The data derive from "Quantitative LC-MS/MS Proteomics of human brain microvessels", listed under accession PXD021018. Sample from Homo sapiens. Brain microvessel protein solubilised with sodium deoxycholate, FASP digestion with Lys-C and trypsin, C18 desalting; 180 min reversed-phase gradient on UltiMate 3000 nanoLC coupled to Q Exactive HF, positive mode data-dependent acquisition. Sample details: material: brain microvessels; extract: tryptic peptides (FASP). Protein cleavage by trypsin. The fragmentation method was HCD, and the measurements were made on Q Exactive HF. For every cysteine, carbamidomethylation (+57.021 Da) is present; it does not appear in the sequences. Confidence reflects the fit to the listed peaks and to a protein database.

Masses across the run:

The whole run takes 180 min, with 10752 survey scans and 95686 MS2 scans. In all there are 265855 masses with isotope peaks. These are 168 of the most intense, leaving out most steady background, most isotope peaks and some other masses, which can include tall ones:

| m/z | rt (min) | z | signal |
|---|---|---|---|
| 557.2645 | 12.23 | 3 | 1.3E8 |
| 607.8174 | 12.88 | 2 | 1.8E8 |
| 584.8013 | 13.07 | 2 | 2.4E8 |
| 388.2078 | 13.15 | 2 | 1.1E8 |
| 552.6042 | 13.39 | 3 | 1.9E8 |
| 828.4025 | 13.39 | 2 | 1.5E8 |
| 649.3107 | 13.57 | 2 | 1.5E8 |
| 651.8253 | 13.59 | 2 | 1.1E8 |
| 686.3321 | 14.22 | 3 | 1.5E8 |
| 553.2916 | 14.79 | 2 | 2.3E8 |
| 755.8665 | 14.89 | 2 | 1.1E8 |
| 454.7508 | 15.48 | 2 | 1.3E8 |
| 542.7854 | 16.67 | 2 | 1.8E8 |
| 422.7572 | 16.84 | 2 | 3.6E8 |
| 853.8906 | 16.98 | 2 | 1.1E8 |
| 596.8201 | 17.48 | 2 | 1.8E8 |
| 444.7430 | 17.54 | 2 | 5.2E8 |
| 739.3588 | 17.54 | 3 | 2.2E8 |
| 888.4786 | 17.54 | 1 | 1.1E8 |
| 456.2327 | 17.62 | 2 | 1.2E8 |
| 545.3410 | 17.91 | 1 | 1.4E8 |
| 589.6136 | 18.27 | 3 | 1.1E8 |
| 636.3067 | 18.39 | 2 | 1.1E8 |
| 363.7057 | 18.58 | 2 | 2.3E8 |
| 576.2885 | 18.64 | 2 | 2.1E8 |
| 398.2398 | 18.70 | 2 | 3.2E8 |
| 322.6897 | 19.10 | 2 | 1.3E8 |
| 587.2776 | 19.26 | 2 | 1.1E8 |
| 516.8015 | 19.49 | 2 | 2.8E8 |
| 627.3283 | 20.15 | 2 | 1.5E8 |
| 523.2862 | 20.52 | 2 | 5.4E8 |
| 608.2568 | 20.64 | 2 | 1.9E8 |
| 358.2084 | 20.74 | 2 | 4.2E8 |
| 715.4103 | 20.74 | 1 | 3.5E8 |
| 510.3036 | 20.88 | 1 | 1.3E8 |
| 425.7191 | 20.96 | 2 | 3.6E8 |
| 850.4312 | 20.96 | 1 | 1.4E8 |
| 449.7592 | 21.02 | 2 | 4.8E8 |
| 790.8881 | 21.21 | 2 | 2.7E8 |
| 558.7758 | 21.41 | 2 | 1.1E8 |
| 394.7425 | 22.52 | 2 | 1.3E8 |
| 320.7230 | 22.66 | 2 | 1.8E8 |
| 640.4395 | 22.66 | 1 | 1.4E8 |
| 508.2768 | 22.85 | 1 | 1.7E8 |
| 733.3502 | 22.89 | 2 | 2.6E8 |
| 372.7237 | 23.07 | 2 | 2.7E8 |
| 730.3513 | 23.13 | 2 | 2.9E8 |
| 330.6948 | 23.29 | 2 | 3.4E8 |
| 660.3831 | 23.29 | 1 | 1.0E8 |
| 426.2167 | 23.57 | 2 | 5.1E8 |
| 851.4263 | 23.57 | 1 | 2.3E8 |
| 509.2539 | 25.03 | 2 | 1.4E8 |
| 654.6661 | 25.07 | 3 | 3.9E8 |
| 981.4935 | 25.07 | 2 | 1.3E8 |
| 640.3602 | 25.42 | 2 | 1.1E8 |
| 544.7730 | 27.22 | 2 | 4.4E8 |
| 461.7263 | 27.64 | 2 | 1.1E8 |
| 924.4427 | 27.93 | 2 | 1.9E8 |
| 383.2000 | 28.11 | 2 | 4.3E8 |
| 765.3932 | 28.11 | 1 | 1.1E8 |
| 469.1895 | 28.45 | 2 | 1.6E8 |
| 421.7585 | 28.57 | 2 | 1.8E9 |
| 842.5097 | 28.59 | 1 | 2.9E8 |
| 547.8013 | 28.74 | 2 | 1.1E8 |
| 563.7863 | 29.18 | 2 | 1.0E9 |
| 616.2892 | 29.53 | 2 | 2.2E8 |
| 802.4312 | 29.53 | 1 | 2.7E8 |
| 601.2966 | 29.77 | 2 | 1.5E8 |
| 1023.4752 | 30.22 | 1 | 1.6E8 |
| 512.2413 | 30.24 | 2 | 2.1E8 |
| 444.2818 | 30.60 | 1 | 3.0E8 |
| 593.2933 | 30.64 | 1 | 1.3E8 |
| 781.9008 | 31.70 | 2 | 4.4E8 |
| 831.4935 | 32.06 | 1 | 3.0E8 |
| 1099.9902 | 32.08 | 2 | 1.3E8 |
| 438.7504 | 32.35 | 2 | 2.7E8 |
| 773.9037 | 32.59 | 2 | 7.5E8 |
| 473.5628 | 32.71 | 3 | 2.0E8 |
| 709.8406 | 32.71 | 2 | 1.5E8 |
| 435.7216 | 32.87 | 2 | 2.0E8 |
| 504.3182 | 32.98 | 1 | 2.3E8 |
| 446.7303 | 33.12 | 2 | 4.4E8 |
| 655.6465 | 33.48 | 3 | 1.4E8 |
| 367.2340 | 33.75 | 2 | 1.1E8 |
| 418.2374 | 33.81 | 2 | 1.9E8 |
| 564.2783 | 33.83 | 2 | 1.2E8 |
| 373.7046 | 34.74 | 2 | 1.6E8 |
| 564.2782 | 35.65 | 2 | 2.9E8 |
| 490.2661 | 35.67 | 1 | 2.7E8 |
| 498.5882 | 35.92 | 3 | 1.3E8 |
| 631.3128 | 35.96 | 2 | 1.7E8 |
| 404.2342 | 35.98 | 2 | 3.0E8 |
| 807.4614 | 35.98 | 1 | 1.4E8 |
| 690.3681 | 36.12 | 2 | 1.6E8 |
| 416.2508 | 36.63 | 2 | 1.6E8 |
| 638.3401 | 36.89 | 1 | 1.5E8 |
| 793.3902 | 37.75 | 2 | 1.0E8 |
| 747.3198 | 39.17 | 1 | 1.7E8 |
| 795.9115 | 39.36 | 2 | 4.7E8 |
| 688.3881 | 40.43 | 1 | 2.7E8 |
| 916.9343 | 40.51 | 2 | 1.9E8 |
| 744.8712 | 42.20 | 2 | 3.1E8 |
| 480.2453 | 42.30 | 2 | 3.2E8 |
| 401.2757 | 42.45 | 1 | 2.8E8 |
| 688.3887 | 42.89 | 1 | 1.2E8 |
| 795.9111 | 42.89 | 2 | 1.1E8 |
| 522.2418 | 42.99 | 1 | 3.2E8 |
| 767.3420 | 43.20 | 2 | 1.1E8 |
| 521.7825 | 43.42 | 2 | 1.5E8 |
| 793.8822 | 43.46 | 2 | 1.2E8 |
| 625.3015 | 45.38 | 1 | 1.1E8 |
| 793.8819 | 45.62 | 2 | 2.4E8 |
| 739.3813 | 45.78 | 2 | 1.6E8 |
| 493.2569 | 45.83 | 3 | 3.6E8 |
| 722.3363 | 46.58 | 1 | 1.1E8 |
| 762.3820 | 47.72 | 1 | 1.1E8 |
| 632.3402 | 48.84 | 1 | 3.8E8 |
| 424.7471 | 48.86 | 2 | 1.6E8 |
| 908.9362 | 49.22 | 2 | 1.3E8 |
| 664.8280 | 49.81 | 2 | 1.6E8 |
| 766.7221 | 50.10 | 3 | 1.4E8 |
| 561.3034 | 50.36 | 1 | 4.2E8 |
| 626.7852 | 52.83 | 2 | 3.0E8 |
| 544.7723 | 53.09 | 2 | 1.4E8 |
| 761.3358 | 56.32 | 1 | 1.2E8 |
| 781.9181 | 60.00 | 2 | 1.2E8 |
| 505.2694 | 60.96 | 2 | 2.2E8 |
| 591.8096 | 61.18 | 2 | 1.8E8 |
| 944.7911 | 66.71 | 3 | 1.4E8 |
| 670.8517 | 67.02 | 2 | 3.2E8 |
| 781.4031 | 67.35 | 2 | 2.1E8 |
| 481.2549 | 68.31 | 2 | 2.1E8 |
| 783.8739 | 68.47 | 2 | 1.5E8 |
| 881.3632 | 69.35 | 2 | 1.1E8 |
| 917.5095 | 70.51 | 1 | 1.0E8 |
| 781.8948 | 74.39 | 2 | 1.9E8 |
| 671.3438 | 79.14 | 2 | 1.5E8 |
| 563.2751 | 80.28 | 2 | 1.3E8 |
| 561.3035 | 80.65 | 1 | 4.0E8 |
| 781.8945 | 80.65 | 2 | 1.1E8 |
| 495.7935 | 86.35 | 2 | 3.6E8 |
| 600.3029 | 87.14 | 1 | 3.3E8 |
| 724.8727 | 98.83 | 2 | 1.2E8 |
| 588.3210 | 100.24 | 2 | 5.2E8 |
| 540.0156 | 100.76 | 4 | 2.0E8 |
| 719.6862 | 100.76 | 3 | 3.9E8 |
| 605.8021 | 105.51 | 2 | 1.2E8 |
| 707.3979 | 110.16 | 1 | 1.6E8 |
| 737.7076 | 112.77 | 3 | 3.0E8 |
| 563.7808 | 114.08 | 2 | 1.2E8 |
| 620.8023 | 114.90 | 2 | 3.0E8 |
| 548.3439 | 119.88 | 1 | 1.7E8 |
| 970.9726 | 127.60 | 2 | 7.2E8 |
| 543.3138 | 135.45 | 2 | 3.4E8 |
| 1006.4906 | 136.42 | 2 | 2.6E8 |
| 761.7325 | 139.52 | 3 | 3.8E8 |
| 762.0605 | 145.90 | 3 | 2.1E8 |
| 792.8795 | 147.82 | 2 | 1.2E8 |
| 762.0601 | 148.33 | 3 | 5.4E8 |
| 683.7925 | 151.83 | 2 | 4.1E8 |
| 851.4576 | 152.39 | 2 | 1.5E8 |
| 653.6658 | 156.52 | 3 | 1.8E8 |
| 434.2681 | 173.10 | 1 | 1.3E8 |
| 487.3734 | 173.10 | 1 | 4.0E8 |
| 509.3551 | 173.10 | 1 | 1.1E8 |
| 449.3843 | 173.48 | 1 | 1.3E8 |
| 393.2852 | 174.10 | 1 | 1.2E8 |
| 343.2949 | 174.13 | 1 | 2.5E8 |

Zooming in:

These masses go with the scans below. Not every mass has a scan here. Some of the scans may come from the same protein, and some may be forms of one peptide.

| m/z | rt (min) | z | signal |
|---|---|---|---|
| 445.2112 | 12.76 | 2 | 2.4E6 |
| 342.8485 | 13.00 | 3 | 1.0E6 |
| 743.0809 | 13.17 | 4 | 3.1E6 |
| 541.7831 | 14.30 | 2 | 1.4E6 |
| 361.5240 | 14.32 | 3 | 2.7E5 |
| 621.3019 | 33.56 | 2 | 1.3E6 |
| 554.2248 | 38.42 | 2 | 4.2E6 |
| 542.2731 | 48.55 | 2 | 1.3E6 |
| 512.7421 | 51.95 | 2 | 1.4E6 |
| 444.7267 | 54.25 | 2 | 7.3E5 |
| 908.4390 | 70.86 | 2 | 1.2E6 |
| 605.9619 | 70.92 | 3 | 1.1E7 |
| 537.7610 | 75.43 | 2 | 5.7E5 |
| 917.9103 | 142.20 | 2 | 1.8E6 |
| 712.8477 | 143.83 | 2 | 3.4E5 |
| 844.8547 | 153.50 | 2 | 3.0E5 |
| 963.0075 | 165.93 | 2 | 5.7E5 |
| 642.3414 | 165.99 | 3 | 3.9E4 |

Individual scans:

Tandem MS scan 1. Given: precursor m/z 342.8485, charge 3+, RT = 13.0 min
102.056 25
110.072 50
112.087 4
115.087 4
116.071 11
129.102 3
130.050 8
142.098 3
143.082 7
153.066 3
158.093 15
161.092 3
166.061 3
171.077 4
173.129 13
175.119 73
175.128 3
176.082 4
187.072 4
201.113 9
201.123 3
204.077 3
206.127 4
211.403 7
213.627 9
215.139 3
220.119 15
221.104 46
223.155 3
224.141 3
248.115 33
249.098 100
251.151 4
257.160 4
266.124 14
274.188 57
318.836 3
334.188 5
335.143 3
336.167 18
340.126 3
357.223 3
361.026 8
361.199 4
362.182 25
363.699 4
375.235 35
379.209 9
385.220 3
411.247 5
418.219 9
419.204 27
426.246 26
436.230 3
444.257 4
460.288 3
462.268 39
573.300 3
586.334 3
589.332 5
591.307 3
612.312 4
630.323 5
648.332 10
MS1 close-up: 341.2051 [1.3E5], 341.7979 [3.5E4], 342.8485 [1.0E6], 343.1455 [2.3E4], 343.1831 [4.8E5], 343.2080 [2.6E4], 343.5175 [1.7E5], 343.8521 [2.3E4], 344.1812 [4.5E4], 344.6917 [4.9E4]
Matched peaks: 249.098 = b2-NH3 | 175.119 = y1 | 274.188 = y2 | 110.072 = Imm-H | 462.268 = y4 | 375.235 = y3 | 248.115 = b2-H2O | 419.204 = b4-NH3 | 102.056 = Imm-E | 362.182 = b3-NH3 | 158.093 = y1-NH3 | 266.124 = b2 | 173.129 = TV-CO internal | 648.332 = y6 | 418.219 = b4-H2O | 379.209 = b3 | 630.323 = y6-H2O | 444.257 = y4-H2O | 112.087 = Imm-R-NH3 | 187.072 = GE internal | 257.160 = y2-NH3 | 251.151 = HL internal | 361.199 = b3-H2O | 436.230 = b4 | 573.300 = y5-H2O | 591.307 = y5 | 357.223 = y3-H2O | 201.123 = TV internal | 223.155 = HL-CO internal
Putative peptide: QHLGESTVR (99%)

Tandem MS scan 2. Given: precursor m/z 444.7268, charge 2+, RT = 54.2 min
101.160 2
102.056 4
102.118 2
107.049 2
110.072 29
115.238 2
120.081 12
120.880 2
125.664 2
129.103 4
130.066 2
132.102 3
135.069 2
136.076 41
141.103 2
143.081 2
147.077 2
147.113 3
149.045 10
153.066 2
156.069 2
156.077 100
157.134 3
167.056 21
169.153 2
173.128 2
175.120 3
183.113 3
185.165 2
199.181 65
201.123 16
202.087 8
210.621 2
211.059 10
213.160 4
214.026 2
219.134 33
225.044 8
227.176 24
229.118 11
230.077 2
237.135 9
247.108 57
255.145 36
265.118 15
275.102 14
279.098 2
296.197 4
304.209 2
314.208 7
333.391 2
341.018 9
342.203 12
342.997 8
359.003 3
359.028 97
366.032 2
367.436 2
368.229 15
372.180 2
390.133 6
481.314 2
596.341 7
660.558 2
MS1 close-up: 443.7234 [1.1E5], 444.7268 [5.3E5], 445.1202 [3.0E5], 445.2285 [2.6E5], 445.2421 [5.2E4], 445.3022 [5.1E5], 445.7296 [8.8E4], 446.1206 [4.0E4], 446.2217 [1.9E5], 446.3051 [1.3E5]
Matched peaks: 156.077 = y1 | 136.076 = Imm-Y | 255.145 = y2 | 110.072 = Imm-H | 368.229 = y3 | 265.118 = a2 | 275.102 = b2-H2O | 342.203 = DLI internal | 237.135 = y2-H2O | 596.341 = y5 | 390.133 = b3-H2O | 102.056 = a1 | 481.314 = y4
Putative peptide: EYDLIVH (98%)

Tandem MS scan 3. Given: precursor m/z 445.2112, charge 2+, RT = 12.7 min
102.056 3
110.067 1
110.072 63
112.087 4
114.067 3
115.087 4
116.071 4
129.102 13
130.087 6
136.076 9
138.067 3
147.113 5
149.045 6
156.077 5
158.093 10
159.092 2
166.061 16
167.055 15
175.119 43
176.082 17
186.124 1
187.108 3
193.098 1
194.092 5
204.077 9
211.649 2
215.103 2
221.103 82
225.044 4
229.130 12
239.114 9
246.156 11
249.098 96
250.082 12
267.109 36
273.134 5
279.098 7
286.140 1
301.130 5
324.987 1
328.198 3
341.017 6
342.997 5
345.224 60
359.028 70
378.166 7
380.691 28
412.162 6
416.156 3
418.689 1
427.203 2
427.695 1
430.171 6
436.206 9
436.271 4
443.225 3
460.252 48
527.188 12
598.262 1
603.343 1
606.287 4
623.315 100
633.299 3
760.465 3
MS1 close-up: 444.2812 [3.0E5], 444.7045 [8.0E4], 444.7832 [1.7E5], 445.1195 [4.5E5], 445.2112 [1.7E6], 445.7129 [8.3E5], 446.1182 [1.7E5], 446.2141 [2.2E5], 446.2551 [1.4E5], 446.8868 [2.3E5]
Matched peaks: 623.315 = y5 | 249.098 = b2-H2O | 110.072 = Imm-H | 345.224 = y3 | 460.252 = y4 | 175.119 = y1 | 267.109 = b2 | 380.691 = y6++ | 527.188 = b4-H2O | 229.130 = y2-NH3 | 246.156 = y2 | 158.093 = y1-NH3 | 136.076 = Imm-Y | 239.114 = a2 | 436.206 = precursor-H2O++ | 378.166 = YDV internal | 279.098 = YD internal | 430.171 = b3 | 412.162 = b3-H2O | 273.134 = HY-CO internal | 301.130 = HY internal | 606.287 = y5-NH3 | 112.087 = Imm-R-NH3 | 328.198 = y3-NH3 | 187.108 = DV-CO internal | 443.225 = y4-NH3 | 102.056 = a1 | 416.156 = HYD internal | 215.103 = DV internal | 286.140 = DVA internal
Putative peptide: EHYDVAR (99%)

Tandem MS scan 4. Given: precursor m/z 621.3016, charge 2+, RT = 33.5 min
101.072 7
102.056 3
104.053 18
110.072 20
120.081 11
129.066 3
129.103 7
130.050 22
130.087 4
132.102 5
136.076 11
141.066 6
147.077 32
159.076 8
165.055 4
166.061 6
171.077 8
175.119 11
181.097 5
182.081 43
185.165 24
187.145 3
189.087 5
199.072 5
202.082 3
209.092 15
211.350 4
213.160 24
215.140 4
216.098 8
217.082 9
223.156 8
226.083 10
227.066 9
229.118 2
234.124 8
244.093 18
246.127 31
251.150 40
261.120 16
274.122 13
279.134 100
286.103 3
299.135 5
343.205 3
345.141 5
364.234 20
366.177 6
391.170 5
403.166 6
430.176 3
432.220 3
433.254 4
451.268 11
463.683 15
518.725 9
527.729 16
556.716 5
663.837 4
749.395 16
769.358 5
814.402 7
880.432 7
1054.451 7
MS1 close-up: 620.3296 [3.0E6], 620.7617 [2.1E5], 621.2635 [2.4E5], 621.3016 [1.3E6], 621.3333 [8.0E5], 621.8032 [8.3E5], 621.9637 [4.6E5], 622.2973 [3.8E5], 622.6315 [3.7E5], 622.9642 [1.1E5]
Matched peaks: 251.150 = b2 | 147.077 = y1 | 130.050 = y1-NH3 | 110.072 = Imm-H | 364.234 = b3 | 244.093 = y2-NH3 | 104.053 = Imm-M | 261.120 = y2 | 749.395 = b7 | 451.268 = b4 | 223.156 = a2 | 880.432 = b8 | 101.072 = Imm-Q | 299.135 = PSN internal | 345.141 = y3-NH3 | 433.254 = b4-H2O | 129.066 = y1-H2O | 430.176 = PSNM internal
Putative peptide: LHISPSNMTNQ (99%)

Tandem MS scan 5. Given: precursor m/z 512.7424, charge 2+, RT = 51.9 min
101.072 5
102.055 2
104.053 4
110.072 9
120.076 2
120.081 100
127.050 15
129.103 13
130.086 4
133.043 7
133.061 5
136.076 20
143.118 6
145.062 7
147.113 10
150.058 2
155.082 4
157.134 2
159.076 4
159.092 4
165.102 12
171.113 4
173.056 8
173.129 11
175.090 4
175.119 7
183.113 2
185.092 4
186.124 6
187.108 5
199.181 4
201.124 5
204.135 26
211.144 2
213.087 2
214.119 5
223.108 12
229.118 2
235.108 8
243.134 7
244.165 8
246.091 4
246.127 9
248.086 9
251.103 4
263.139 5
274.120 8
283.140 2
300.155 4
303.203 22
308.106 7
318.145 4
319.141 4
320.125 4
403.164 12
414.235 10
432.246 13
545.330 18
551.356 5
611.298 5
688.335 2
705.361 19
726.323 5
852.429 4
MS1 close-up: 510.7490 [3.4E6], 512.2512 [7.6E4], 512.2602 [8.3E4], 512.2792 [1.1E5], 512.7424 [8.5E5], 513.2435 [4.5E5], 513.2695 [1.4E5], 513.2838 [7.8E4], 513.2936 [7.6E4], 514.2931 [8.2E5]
Matched peaks: 120.081 = Imm-F | 204.135 = y2 | 303.203 = y3 | 705.361 = y6 | 545.330 = y5 | 129.103 = y1-H2O | 432.246 = y4 | 403.164 = CIE internal | 147.113 = y1 | 414.235 = y4-H2O | 246.127 = CI-CO internal | 274.120 = CI internal | 173.056 = b2 | 133.043 = Imm-C(cam) | 308.106 = FC internal | 243.134 = IE internal | 145.062 = a2 | 186.124 = y2-H2O | 187.108 = y2-NH3 | 201.124 = EV-CO internal | 130.086 = y1-NH3 | 852.429 = y7 | 320.125 = b3 | 102.055 = Imm-E | 229.118 = EV internal | 688.335 = y6-NH3
Putative peptide: GDFCIEVGK (99%)

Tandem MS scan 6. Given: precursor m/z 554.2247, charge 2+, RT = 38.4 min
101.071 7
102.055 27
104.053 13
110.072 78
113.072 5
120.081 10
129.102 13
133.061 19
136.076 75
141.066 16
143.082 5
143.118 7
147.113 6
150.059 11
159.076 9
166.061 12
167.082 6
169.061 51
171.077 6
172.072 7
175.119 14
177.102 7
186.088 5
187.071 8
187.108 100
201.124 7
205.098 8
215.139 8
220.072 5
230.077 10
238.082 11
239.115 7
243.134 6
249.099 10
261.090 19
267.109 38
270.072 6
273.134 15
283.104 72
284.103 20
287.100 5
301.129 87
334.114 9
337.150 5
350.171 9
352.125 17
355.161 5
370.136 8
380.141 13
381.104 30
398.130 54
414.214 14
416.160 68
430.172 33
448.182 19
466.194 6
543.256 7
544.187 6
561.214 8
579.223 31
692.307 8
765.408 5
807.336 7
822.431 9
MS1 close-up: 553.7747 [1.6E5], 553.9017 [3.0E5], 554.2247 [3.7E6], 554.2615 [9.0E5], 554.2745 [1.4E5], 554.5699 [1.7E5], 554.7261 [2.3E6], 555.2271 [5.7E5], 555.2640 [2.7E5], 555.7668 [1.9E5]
Matched peaks: 301.129 = YH internal | 110.072 = Imm-H | 136.076 = Imm-Y | 283.104 = b3-H2O | 416.160 = y3 | 398.130 = b4-H2O | 169.061 = b2-H2O | 267.109 = HE internal | 430.172 = YHE internal | 579.223 = y4 | 102.055 = a1 | 261.090 = y2-H2O | 273.134 = YH-CO internal | 414.214 = LYH internal | 104.053 = Imm-M | 150.059 = y1 | 249.099 = HE-H2O internal | 230.077 = ND internal | 159.076 = a2 | 692.307 = y5 | 187.071 = b2 | 561.214 = y4-H2O | 543.256 = LYHE internal | 172.072 = GN internal | 239.115 = HE-CO internal | 807.336 = y6 | 287.100 = GND internal
Putative peptide: EGNDLYHEM (99%)

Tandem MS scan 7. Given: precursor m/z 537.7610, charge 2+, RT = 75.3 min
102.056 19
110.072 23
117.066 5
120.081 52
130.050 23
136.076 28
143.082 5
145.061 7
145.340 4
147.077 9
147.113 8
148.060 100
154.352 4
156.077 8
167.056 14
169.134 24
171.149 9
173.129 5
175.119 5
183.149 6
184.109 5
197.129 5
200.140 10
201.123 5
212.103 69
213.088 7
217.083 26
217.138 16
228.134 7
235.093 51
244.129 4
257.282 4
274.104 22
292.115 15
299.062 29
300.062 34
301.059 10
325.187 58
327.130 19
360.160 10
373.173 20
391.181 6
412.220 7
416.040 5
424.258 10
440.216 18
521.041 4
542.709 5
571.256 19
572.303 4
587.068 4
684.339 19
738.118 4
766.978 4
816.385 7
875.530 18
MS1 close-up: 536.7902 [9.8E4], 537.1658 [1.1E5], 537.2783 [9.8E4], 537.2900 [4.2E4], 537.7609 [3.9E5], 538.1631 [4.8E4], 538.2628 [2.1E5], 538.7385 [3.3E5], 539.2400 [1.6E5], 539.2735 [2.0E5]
Matched peaks: 148.060 = y1 | 325.187 = PNI internal | 235.093 = y2 | 217.083 = y2-H2O | 130.050 = y1-H2O | 274.104 = y3-H2O | 373.173 = y4-H2O | 327.130 = DPN internal | 571.256 = b5 | 684.339 = b6 | 102.056 = Imm-E | 440.216 = DPNI internal | 217.138 = a2 | 292.115 = y3 | 424.258 = PNIV internal | 360.160 = b3 | 391.181 = y4 | 244.129 = VGS internal
Putative peptide: IMDPNIVGSE (99%)

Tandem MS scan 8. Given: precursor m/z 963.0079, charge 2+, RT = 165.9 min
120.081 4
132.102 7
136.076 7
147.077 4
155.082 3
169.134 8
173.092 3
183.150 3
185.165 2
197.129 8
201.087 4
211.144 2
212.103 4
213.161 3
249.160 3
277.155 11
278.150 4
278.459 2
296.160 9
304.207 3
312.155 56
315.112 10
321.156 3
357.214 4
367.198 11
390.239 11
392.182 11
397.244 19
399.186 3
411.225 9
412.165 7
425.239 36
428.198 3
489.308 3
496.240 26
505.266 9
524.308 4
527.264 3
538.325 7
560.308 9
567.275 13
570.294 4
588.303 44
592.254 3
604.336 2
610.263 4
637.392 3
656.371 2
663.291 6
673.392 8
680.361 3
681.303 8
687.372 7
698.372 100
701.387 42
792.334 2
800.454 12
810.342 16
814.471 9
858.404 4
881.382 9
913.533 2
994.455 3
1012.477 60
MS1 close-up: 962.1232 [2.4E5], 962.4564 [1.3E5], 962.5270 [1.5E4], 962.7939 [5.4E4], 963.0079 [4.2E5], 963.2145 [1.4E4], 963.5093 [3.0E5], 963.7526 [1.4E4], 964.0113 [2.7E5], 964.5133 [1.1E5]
Matched peaks: 698.372 = y7 | 1012.477 = y10 | 312.155 = PVD internal | 588.303 = PVDIY internal | 701.387 = PVDIYI internal | 425.239 = PVDI internal | 496.240 = PPTAE internal | 567.275 = PPTAEA internal | 800.454 = b7 | 367.198 = PPTA internal | 392.182 = DIY internal | 390.239 = IYI internal | 315.112 = PGC internal | 296.160 = PPT internal | 411.225 = VPVD internal | 505.266 = DIYI internal | 132.102 = y1 | 412.165 = PGCP internal | 136.076 = Imm-Y | 858.404 = y8 | 610.263 = PGCPPT internal | 524.308 = b5 | 278.150 = PPT-H2O internal | 399.186 = PTAE internal | 637.392 = b6 | 213.161 = b2 | 428.198 = IPGC internal | 680.361 = y7-H2O | 913.533 = b8 | 185.165 = a2
Putative peptide: IVPVDIYIPGCPPTAEAL (90%)

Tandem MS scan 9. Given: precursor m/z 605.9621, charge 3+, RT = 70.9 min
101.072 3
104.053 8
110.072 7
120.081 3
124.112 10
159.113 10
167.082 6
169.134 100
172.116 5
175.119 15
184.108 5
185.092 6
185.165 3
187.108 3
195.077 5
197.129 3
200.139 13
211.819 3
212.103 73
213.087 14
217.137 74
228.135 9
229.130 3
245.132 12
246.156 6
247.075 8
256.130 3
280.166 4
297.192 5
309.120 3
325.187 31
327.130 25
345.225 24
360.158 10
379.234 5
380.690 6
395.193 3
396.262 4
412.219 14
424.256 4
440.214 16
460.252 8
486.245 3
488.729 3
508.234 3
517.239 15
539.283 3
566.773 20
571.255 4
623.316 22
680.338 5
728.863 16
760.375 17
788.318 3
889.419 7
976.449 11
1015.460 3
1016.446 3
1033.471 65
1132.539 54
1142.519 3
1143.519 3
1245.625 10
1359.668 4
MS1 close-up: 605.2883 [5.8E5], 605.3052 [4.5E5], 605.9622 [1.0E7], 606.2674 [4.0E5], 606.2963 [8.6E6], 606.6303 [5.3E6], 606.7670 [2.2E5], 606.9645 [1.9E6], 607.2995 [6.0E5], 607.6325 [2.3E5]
Relative to scan 7, the neutral mass is about 741.36 Da heavier. Recurring here: scan 7's b3 and b5. Moved by the same mass: that scan's y1 to 889.419 (y7 here), y2 to 976.449 (y8 here), y3 to 1033.471 (y9 here), y4 to 1132.539 (y10 here).
Matched peaks: 217.137 = a2 | 212.103 = PN internal | 1033.471 = y9 | 1132.539 = y10 | 325.187 = PNI internal | 327.130 = DPN internal | 345.225 = y3 | 623.316 = y5 | 566.773 = y10++ | 760.375 = y6 | 728.863 = y13++ | 440.214 = DPNI internal | 517.239 = y9++ | 175.119 = y1 | 213.087 = DP internal | 200.139 = NI-CO internal | 245.132 = b2 | 976.449 = y8 | 1245.625 = y11 | 360.158 = b3 | 228.135 = NI internal | 247.075 = MD internal | 104.053 = Imm-M | 460.252 = y4 | 110.072 = Imm-H | 889.419 = y7 | 185.092 = DP-CO internal | 246.156 = y2 | 380.690 = y6++ | 184.108 = PN-CO internal | 680.338 = y12++ | 424.256 = PNIV internal | 1359.668 = y12 | 571.255 = b5 | 229.130 = y2-NH3 | 1015.460 = y9-H2O | 508.234 = y9-H2O++ | 488.729 = y8++ | 486.245 = y13+++ | 1016.446 = y9-NH3
Putative peptide: IMDPNIVGSEHYDVAR (99%)

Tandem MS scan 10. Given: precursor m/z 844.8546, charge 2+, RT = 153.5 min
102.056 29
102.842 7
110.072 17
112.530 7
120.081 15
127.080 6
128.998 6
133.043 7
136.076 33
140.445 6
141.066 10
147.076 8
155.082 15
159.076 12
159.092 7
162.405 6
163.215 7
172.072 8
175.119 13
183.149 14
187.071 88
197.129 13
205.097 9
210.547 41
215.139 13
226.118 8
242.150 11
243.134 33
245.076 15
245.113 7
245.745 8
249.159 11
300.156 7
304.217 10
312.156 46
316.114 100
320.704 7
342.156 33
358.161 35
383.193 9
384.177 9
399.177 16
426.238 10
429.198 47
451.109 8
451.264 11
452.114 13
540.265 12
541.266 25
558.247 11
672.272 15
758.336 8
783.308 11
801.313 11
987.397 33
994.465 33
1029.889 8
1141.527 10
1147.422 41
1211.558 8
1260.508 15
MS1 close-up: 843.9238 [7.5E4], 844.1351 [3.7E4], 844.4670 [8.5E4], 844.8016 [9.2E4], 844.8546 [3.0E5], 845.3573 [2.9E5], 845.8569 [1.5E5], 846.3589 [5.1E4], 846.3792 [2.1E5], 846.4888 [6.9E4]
Matched peaks: 316.114 = b3 | 187.071 = b2 | 429.198 = b4 | 1147.422 = y9 | 358.161 = DEL internal | 987.397 = y8 | 243.134 = EL internal | 342.156 = y2 | 102.056 = Imm-E | 110.072 = Imm-H | 399.177 = y3 | 672.272 = y6 | 1260.508 = y10 | 245.076 = DE internal | 215.139 = EL-CO internal | 159.076 = a2 | 801.313 = y7 | 783.308 = y7-H2O | 205.097 = y1 | 133.043 = Imm-C(cam) | 159.092 = Imm-W
Putative peptide: ADELLCWEDSAGHW (99%)

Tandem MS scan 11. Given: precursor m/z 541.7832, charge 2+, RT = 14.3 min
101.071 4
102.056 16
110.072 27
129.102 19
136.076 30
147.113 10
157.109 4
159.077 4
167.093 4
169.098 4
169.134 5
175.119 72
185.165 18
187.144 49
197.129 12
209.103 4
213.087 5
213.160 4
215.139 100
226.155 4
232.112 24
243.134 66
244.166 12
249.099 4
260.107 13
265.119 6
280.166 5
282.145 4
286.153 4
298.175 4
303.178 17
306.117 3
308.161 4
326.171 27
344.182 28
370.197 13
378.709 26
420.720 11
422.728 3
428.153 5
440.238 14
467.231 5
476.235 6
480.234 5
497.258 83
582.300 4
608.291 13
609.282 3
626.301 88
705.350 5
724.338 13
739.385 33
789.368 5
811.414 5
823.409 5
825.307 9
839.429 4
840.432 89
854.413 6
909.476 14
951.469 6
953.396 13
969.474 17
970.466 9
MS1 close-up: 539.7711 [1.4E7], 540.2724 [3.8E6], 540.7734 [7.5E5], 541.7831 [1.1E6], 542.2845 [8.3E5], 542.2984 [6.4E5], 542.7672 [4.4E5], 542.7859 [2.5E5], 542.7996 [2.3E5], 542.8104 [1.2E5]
Matched peaks: 215.139 = a2 | 840.432 = y7 | 626.301 = y5 | 497.258 = y4 | 175.119 = y1 | 243.134 = b2 | 739.385 = y6 | 344.182 = b3 | 326.171 = b3-H2O | 110.072 = Imm-H | 969.474 = y8 | 303.178 = y2 | 102.056 = Imm-E | 440.238 = y3 | 370.197 = y6++ | 608.291 = y5-H2O | 420.720 = y7++ | 951.469 = y8-H2O | 476.235 = y8-H2O++ | 480.234 = y4-NH3 | 823.409 = y7-NH3 | 101.071 = Imm-Q | 286.153 = y2-NH3 | 157.109 = y1-H2O
Putative peptide: LETLEGHQR (99%)

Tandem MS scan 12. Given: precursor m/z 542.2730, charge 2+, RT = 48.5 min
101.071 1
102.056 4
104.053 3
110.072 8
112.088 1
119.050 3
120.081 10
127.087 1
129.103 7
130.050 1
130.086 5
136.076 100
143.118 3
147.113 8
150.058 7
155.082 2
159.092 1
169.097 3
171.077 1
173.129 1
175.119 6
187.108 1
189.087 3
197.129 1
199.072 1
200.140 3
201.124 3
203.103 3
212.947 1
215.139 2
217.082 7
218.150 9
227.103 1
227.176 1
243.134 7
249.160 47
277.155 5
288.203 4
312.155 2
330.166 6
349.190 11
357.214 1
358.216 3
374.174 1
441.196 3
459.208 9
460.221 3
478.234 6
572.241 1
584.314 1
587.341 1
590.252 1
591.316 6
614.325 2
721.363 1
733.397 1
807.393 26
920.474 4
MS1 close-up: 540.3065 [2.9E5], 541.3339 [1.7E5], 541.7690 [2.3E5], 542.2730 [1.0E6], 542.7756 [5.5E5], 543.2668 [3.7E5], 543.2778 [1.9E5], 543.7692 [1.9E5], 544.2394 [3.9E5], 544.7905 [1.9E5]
Matched peaks: 136.076 = Imm-Y | 249.160 = a2 | 807.393 = y7 | 349.190 = y3 | 459.208 = SEIE internal | 218.150 = y2 | 147.113 = y1 | 217.082 = SE internal | 129.103 = y1-H2O | 243.134 = EI internal | 591.316 = y5 | 478.234 = y4 | 330.166 = LSE internal | 277.155 = b2 | 130.086 = y1-NH3 | 102.056 = Imm-E | 920.474 = y8 | 104.053 = Imm-M | 200.140 = y2-H2O | 201.124 = y2-NH3 | 460.221 = y4-H2O | 189.087 = SE-CO internal | 312.155 = LSE-H2O internal | 215.139 = EI-CO internal | 374.174 = IEM internal | 199.072 = SE-H2O internal
Putative peptide: YLSEIEMAK (99%)

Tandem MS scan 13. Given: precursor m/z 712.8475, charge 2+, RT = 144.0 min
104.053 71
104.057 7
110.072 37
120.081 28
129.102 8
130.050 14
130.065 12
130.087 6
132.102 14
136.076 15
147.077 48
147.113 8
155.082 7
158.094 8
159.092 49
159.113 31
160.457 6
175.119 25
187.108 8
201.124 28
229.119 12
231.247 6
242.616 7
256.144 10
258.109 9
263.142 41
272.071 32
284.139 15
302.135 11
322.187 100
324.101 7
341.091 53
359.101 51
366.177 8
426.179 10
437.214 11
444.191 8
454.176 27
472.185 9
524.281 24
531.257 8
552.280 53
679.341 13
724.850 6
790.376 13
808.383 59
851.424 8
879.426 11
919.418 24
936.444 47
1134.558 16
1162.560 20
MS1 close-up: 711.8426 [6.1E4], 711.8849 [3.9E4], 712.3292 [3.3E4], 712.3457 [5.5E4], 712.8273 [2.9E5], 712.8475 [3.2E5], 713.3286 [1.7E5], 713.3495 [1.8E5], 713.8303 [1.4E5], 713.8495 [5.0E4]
Matched peaks: 104.053 = Imm-M | 552.280 = b5 | 159.092 = Imm-W | 263.142 = y2 | 110.072 = Imm-H | 159.113 = a2 | 524.281 = a5 | 1162.560 = b10 | 1134.558 = a10 | 132.102 = y1 | 302.135 = b3 | 879.426 = b8 | 187.108 = b2 | 851.424 = a8 | 366.177 = DLH internal
Putative peptide: SVDLHPTEPWML (99%)

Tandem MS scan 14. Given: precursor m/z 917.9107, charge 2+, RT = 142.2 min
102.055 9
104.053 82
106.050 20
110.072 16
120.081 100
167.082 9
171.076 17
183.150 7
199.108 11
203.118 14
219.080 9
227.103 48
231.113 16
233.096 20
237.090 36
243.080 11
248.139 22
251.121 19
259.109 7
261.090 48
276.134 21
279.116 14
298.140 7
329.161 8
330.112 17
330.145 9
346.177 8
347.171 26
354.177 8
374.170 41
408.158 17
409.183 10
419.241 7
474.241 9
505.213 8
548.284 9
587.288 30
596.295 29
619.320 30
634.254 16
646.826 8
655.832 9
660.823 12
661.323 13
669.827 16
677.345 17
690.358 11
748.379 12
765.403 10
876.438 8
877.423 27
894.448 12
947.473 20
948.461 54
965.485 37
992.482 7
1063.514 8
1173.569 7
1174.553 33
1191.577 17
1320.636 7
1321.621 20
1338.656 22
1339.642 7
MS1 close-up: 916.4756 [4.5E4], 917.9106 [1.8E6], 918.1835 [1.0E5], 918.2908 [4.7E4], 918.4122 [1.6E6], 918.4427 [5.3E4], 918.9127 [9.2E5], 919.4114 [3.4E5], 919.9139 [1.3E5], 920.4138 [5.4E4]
Matched peaks: 120.081 = Imm-F | 104.053 = Imm-M | 948.461 = b9-NH3 | 261.090 = ME internal | 227.103 = PE internal | 374.170 = PEF internal | 965.485 = b9 | 237.090 = y2 | 1174.553 = b11-NH3 | 587.288 = b11-H2O++ | 619.320 = PIHAEA internal | 596.295 = b11++ | 877.423 = b8-NH3 | 347.171 = b3 | 248.139 = a2 | 1338.656 = b12 | 276.134 = b2 | 106.050 = y1 | 947.473 = b9-H2O | 233.096 = ME-CO internal | 1321.621 = b12-NH3 | 251.121 = FM-CO internal | 677.345 = b6-NH3 | 408.158 = EFM internal | 1191.577 = b11 | 669.827 = b12++ | 110.072 = Imm-H | 634.254 = PEFME internal | 279.116 = FM internal | 661.323 = b12-H2O++ 13C | 660.823 = b12-H2O++ | 894.448 = b8 | 748.379 = b7-NH3 | 199.108 = PE-CO internal | 243.080 = ME-H2O internal | 409.183 = HAEA internal | 765.403 = b7 | 474.241 = b9-H2O++ | 219.080 = y2-H2O | 330.145 = b3-NH3 | 102.055 = Imm-E | 548.284 = PIHAE internal | 876.438 = b8-H2O | 505.213 = PEFM internal | 329.161 = b3-H2O | 1173.569 = b11-H2O | 419.241 = APIH internal | 1320.636 = b12-H2O | 259.109 = b2-NH3 | 298.140 = EAP internal
Putative peptide: QFAPIHAEAPEFMEMS (99%)

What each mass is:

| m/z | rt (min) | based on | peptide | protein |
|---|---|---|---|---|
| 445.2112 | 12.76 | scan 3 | EHYDVAR | ATP5F1B |
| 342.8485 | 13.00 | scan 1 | QHLGESTVR | ATP5F1B |
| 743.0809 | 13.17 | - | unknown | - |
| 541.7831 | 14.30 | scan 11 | LETLEGHQR | FLOT1 |
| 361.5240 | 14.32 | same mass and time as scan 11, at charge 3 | LETLEGHQR | FLOT1 |
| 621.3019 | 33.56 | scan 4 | LHISPSNMTNQ | HDAC1 (or a close relative) |
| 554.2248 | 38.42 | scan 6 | EGNDLYHEM | ATP5F1B |
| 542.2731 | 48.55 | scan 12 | YLSEIEMAK | FLOT1 |
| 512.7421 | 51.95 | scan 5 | GDFCIEVGK | NME3 |
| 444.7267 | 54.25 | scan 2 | EYDLIVH | VPS26A |
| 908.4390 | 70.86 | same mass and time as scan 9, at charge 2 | IMDPNIVGSEHYDVAR | ATP5F1B |
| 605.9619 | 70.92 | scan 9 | IMDPNIVGSEHYDVAR | ATP5F1B |
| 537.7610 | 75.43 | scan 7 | IMDPNIVGSE | ATP5F1B |
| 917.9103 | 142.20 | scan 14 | QFAPIHAEAPEFMEMS | ATP5F1B |
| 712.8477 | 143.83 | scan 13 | SVDLHPTEPWML | COPB2 |
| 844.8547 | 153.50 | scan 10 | ADELLCWEDSAGHW | NME3 |
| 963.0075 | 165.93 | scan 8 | IVPVDIYIPGCPPTAEAL | NDUFS7 |
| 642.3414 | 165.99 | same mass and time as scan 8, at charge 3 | IVPVDIYIPGCPPTAEAL | NDUFS7 |

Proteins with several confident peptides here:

- Scans 1, 3, 6, 7, 9 and 14: 6 peptides of ATP synthase F(1) complex subunit beta, mitochondrial (ATP5F1B, P06576). These scans cover residues 101-109, 162-177, 242-250 and 407-422 of its 529 residues.
- Scans 5 and 10: 2 peptides of Nucleoside diphosphate kinase 3 (NME3, Q13232). These scans cover residues 123-131 and 153-166 of its 169 residues.
- Scans 11 and 12: 2 peptides of Flotillin-1 (FLOT1, O75955). These scans cover residues 101-109 and 203-211 of its 427 residues.